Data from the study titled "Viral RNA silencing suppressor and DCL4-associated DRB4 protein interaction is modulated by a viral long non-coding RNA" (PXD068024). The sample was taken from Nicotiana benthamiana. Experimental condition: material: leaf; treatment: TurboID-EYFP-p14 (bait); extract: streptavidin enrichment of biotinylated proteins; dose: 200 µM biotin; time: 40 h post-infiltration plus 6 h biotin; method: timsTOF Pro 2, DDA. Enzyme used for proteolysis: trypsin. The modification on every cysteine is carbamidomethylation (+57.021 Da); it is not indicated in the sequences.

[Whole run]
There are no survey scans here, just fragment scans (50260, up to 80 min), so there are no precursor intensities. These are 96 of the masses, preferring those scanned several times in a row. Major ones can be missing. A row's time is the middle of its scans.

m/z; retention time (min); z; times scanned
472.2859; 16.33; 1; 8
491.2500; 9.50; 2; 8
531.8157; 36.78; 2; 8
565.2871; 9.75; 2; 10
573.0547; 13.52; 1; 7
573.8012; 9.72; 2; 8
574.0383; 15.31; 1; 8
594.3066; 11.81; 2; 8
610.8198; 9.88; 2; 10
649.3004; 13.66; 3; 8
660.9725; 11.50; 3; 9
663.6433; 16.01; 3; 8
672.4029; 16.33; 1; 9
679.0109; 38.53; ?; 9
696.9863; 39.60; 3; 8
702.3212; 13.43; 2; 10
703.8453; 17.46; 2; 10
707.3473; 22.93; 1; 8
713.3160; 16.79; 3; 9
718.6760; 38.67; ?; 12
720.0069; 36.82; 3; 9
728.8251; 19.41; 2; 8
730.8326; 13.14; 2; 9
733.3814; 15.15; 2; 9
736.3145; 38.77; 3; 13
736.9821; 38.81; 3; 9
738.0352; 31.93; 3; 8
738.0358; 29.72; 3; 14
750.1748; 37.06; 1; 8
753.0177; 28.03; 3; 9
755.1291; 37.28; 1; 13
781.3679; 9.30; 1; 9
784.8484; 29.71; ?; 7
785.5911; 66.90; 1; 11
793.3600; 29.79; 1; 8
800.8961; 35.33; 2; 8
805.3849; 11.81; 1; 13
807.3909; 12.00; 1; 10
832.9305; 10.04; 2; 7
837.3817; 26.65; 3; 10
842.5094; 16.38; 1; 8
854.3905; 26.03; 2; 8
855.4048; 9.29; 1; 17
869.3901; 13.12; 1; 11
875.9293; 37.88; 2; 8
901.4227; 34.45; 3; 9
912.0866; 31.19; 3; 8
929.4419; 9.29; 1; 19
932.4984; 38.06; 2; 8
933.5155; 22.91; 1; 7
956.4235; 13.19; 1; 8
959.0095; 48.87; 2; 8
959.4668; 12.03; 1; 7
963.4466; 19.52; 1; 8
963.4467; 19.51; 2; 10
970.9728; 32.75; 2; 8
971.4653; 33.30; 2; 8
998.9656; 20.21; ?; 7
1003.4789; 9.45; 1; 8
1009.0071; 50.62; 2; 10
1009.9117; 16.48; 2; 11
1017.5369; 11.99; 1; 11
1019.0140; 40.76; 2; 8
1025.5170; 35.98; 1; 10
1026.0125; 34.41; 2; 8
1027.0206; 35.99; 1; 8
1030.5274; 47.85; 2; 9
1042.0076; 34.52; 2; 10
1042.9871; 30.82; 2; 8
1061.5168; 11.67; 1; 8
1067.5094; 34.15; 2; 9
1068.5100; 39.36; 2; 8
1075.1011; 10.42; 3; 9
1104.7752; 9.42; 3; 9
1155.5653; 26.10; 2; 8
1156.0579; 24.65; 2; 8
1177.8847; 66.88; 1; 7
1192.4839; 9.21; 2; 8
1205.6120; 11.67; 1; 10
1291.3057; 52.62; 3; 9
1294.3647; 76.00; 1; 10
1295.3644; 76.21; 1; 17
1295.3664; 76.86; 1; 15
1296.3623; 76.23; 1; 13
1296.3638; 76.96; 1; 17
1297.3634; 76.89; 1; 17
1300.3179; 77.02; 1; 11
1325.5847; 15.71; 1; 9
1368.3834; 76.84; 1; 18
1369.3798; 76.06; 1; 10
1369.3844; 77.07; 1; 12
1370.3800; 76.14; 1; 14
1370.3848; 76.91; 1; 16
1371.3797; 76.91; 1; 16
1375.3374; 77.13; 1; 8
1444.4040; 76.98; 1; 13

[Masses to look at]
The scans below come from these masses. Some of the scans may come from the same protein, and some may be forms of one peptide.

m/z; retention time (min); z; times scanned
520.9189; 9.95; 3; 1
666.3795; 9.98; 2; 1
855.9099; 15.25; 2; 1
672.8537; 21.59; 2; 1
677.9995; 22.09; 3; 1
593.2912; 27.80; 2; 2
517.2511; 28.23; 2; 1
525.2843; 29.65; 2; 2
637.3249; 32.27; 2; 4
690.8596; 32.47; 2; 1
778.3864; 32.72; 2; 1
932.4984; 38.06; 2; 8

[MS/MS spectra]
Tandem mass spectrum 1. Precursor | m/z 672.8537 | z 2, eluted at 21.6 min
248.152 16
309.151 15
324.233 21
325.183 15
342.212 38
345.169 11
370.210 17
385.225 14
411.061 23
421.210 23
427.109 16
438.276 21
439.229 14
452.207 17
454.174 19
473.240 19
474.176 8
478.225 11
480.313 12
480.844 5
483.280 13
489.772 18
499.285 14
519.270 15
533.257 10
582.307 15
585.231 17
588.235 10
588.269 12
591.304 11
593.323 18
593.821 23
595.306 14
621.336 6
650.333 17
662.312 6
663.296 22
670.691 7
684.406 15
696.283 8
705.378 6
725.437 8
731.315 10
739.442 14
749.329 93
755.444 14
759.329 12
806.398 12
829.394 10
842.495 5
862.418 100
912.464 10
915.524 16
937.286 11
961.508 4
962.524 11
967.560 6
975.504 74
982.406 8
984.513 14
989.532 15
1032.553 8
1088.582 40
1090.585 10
Potential peptides:
1. AANILLSEN[Deamidated]GDVK | 0.90
Source protein: non-specific serine/threonine protein kinase (LOC104241166, A0A1U7XXP8, Nicotiana sylvestris)
Peak labels:
a4	342.212
b4	370.210
y5	533.257
y6	662.312
y7-H2O	731.315
y7	749.329
y8	862.418
y9	975.504
b10	984.513
y10	1088.582

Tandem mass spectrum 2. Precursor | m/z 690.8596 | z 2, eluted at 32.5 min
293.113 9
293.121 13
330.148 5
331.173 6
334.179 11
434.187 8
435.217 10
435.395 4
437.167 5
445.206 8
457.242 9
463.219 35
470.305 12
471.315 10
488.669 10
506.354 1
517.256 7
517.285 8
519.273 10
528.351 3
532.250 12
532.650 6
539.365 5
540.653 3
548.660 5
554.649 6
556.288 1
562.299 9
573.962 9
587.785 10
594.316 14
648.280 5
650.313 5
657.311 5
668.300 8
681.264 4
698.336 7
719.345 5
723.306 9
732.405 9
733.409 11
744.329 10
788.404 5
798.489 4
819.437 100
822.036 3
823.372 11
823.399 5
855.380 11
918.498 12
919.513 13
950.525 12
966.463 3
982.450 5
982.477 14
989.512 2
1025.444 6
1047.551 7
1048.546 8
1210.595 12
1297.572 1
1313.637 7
Potential peptides:
1. AVYEVSFDPVVR | 0.99
Source protein: Importin-9 (LOC104228275, A0A1U7WKE0, Nicotiana sylvestris)
Peak labels:
b3	334.179
b4-H2O	445.206
b4	463.219
y4	470.305
y6	732.405
y7	819.437
y8	918.498
y9	1047.551
y9 M+1	1048.546
y10	1210.595

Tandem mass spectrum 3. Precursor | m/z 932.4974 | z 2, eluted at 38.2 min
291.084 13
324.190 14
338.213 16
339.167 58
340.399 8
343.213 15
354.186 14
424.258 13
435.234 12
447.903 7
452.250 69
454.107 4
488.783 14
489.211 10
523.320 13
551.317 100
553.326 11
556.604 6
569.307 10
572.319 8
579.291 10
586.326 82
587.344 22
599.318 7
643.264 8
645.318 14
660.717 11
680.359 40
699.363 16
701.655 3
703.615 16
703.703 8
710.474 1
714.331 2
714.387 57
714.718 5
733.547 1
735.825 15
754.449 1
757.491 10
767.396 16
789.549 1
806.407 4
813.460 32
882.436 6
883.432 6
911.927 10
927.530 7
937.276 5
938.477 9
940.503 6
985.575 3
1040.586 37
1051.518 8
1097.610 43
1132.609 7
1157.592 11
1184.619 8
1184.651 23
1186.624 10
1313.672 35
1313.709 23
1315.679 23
Potential peptides: no peptide assigned

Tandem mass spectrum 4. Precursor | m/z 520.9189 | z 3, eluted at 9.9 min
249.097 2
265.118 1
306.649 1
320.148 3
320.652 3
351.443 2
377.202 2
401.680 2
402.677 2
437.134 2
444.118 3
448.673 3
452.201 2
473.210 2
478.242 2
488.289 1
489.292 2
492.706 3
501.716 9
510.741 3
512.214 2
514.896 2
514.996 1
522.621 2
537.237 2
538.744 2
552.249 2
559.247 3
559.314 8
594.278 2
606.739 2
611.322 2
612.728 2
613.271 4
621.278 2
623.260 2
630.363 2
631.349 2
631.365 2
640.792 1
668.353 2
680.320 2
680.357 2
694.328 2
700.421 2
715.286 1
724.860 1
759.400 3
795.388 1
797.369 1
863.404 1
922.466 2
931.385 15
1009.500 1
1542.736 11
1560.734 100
Potential peptides:
1. EREHSYEAALAER | 0.99
Source protein: Kinesin-related protein 4-like isoform X1 (LOC104215865, A0A1U7V7I1, Nicotiana sylvestris)
Peak labels:
b5++	320.148
b6++	401.680
y4	488.289
b8-H2O++	492.706
b8++	501.716
b9++	537.237
b4	552.249
y5	559.314
b5-H2O	621.278
y6	630.363
y7	759.400
y8	922.466
b7	931.385
y9	1009.500
p	1560.734

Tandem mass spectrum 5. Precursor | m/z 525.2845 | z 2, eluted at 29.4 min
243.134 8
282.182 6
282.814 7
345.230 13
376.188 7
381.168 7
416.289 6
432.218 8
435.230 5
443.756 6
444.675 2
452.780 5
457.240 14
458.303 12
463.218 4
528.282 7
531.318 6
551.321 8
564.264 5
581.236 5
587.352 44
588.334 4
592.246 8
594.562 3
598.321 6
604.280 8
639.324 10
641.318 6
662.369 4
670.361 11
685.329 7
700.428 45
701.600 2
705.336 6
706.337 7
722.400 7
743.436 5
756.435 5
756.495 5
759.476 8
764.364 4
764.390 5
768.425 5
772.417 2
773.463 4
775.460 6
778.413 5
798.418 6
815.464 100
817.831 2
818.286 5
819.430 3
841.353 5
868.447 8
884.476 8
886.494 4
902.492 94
Potential peptides:
1. FSDLELIGR | 0.99
Source protein: non-specific serine/threonine protein kinase (LOC104241166, A0A1U7XXP8, Nicotiana sylvestris)
Peak labels:
int LE	243.134
y3	345.230
y4	458.303
b4	463.218
y5	587.352
y6	700.428
b6	705.336
y7	815.464
y8-H2O	884.476
y8	902.492

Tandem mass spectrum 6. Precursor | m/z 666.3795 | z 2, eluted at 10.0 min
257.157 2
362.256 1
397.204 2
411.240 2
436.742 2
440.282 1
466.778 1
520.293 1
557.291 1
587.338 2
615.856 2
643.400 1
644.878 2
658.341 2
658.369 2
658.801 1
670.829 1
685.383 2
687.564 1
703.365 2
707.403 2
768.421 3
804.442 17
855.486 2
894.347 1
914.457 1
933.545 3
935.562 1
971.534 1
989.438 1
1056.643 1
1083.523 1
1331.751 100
Potential peptides:
1. TGLQKPSSATLTK | 0.99
Source protein: Uncharacterized protein LOC107822118 (LOC107822118, A0A1S4CS61, Nicotiana tabacum)
Peak labels:
y9++	466.778
y11++	587.338
y12++	615.856
y7	707.403
y8	804.442
b10	971.534
p	1331.751

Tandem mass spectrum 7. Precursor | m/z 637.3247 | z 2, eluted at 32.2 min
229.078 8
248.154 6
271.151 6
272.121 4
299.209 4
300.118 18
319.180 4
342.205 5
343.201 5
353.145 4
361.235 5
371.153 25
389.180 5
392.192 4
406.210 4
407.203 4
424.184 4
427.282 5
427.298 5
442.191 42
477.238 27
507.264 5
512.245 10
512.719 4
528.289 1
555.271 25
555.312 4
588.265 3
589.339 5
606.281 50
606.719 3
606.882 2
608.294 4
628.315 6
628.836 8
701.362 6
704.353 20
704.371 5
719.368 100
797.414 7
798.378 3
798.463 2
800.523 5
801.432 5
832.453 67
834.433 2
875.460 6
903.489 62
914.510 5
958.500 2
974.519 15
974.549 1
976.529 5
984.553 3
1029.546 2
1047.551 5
Potential peptides:
1. [Acetyl]-ADAAALIEASGSR | 0.99
Source protein: non-specific serine/threonine protein kinase (LOC104241166, A0A1U7XXP8, Nicotiana sylvestris)
Peak labels:
b2	229.078
a3	272.121
b3	300.118
b4-H2O	353.145
b4	371.153
y4-NH3	389.180
y4	406.210
b5-H2O	424.184
b5	442.191
y5	477.238
b6	555.271
y6-H2O	588.265
y6	606.281
p-H2O++	628.315
y7-H2O	701.362
y7	719.368
b8	797.414
y8	832.453
y9	903.489
y10	974.519

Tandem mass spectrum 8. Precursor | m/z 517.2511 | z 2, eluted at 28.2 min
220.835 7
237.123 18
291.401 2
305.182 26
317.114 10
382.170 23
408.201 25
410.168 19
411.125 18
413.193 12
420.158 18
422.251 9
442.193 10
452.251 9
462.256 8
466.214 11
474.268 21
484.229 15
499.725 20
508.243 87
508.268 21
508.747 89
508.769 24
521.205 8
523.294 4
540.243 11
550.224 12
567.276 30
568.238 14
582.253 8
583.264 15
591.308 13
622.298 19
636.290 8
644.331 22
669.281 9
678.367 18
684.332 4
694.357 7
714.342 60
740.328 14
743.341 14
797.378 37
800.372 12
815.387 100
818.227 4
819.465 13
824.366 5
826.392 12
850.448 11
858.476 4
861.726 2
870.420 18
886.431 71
Potential peptides:
1. FATFDFASK | 0.99
Source protein: Uncharacterized protein LOC107822118 (LOC107822118, A0A1S4CS61, Nicotiana tabacum)
Peak labels:
y3	305.182
y7++	408.201
int FDF	410.168
y4	452.251
p-H2O++	508.243
p-NH3++	508.747
y5	567.276
b5	582.253
y6	714.342
y7-H2O	797.378
b7	800.372
y7	815.387
y8	886.431

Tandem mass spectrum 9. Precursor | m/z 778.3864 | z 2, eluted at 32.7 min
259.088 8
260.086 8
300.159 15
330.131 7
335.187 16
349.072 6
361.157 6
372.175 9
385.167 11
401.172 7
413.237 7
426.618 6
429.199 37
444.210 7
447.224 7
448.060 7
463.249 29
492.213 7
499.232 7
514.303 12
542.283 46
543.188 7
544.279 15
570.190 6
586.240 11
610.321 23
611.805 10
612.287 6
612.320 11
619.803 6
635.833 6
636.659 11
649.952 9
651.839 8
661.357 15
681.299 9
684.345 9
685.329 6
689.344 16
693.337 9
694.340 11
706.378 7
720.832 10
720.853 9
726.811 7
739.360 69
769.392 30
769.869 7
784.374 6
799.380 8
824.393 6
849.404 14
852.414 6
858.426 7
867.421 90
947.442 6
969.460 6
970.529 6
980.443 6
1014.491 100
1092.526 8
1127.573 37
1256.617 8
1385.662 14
Potential peptides:
1. VAEELFQEFQSTK | 0.99
Source protein: Uncharacterized protein LOC107822118 (LOC107822118, A0A1S4CS61, Nicotiana tabacum)
Peak labels:
b3	300.159
int AEE	330.131
int EEL	372.175
b4	429.199
y4	463.249
int EFQS	492.213
y8-NH3++	499.232
b5	542.283
y5	610.321
y10-H2O++	619.803
y11++	693.337
y6	739.360
p-NH3++	769.869
y7-H2O	849.404
y7	867.421
y8	1014.491
y9	1127.573
y10	1256.617
y11	1385.662

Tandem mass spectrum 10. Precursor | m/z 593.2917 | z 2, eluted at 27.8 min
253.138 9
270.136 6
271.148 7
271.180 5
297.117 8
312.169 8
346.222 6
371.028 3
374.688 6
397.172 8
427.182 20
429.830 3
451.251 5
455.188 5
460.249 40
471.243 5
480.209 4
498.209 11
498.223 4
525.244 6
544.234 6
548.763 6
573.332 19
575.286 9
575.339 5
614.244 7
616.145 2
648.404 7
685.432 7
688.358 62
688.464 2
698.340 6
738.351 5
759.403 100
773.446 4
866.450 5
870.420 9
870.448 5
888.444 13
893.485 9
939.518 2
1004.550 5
Potential peptides: unknown

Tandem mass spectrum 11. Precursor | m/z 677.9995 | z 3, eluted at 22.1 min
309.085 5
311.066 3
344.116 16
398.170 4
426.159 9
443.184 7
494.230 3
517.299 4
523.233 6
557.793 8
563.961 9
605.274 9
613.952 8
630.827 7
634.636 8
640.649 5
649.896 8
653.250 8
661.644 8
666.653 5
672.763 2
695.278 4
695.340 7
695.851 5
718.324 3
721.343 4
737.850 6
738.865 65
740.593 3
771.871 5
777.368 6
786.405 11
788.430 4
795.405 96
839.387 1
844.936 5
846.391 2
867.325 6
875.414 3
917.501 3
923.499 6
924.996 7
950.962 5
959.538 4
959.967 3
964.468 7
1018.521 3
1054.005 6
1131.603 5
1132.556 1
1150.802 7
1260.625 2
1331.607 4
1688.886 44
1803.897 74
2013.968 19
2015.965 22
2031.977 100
Potential peptides:
1. NNDVLSEEITERDEGALK | 0.99
Source protein: Nucleosome assembly protein 1;1 (NAP1;1, Q70Z19, Nicotiana tabacum)
Peak labels:
b3	344.116
b4-NH3	426.159
b4	443.184
y5	517.299
y10-NH3++	557.793
y11++	630.827
y12++	695.340
y13++	738.865
y14-H2O++	786.405
y7	788.430
y14++	795.405
y15++	844.936
y17-NH3++	950.962
y9	1018.521
y10	1131.603
y11	1260.625
y15	1688.886
y16	1803.897
p	2031.977

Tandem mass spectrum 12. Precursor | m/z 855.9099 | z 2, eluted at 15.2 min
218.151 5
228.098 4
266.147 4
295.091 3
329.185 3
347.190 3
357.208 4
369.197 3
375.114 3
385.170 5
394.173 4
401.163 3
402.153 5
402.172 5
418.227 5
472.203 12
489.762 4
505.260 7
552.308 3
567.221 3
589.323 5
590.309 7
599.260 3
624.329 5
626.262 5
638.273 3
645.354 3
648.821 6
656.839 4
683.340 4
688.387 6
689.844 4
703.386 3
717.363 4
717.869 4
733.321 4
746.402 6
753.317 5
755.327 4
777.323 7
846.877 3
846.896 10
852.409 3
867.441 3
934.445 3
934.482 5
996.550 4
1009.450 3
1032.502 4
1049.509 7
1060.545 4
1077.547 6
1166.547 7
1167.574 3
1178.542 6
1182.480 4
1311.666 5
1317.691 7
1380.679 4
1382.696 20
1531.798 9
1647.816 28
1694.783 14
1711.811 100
Potential peptides:
1. SSSASLEDSTTNLAEAK | 0.99
Source protein: non-specific serine/threonine protein kinase (LOC104241166, A0A1U7XXP8, Nicotiana sylvestris)
Peak labels:
y2	218.151
y3-H2O	329.185
y3	347.190
y4	418.227
y6	645.354
y13++	689.844
y7	746.402
b8	777.323
p-H2O++	846.896
y9	934.482
y10	1049.509
y11	1178.542
Likely interfering peptide: DVDAAYM[Oxidation]NKVELEAK (2+, m/z 856.41): b4 401.163, b5 472.203, y6 688.387, y12 1382.696

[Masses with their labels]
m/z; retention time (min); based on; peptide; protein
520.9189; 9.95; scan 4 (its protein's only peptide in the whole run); EREHSYEAALAER; Kinesin-related protein 4-like isoform X1 (A0A1U7V7I1) (rests on one peptide)
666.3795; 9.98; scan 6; TGLQKPSSATLTK; Uncharacterized protein LOC107822118 (A0A1S4CS61)
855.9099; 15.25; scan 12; SSSASLEDSTTNLAEAK; non-specific serine/threonine protein kinase (A0A1U7XXP8)
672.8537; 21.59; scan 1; AANILLSEN[Deamidated]GDVK; non-specific serine/threonine protein kinase (A0A1U7XXP8)
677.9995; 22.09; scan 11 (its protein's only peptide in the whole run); NNDVLSEEITERDEGALK; NAP1;1 (rests on one peptide)
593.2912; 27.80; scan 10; not assigned; -
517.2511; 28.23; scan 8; FATFDFASK; Uncharacterized protein LOC107822118 (A0A1S4CS61)
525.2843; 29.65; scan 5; FSDLELIGR; non-specific serine/threonine protein kinase (A0A1U7XXP8)
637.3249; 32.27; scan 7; [Acetyl]-ADAAALIEASGSR; non-specific serine/threonine protein kinase (A0A1U7XXP8)
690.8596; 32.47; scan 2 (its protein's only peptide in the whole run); AVYEVSFDPVVR; Importin-9 (A0A1U7WKE0) (rests on one peptide)
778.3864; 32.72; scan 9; VAEELFQEFQSTK; Uncharacterized protein LOC107822118 (A0A1S4CS61)
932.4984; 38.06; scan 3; not assigned; -

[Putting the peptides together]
- Scans 1, 5, 7 and 12: 4 peptides of non-specific serine/threonine protein kinase (LOC104241166, A0A1U7XXP8, Nicotiana sylvestris). These scans cover residues 2-23, 139-151 and 492-508 of its 706 residues.
- Scans 6, 8 and 9: 3 peptides of Uncharacterized protein LOC107822118 (LOC107822118, A0A1S4CS61, Nicotiana tabacum). These scans cover residues 129-137 and 310-335 of its 405 residues.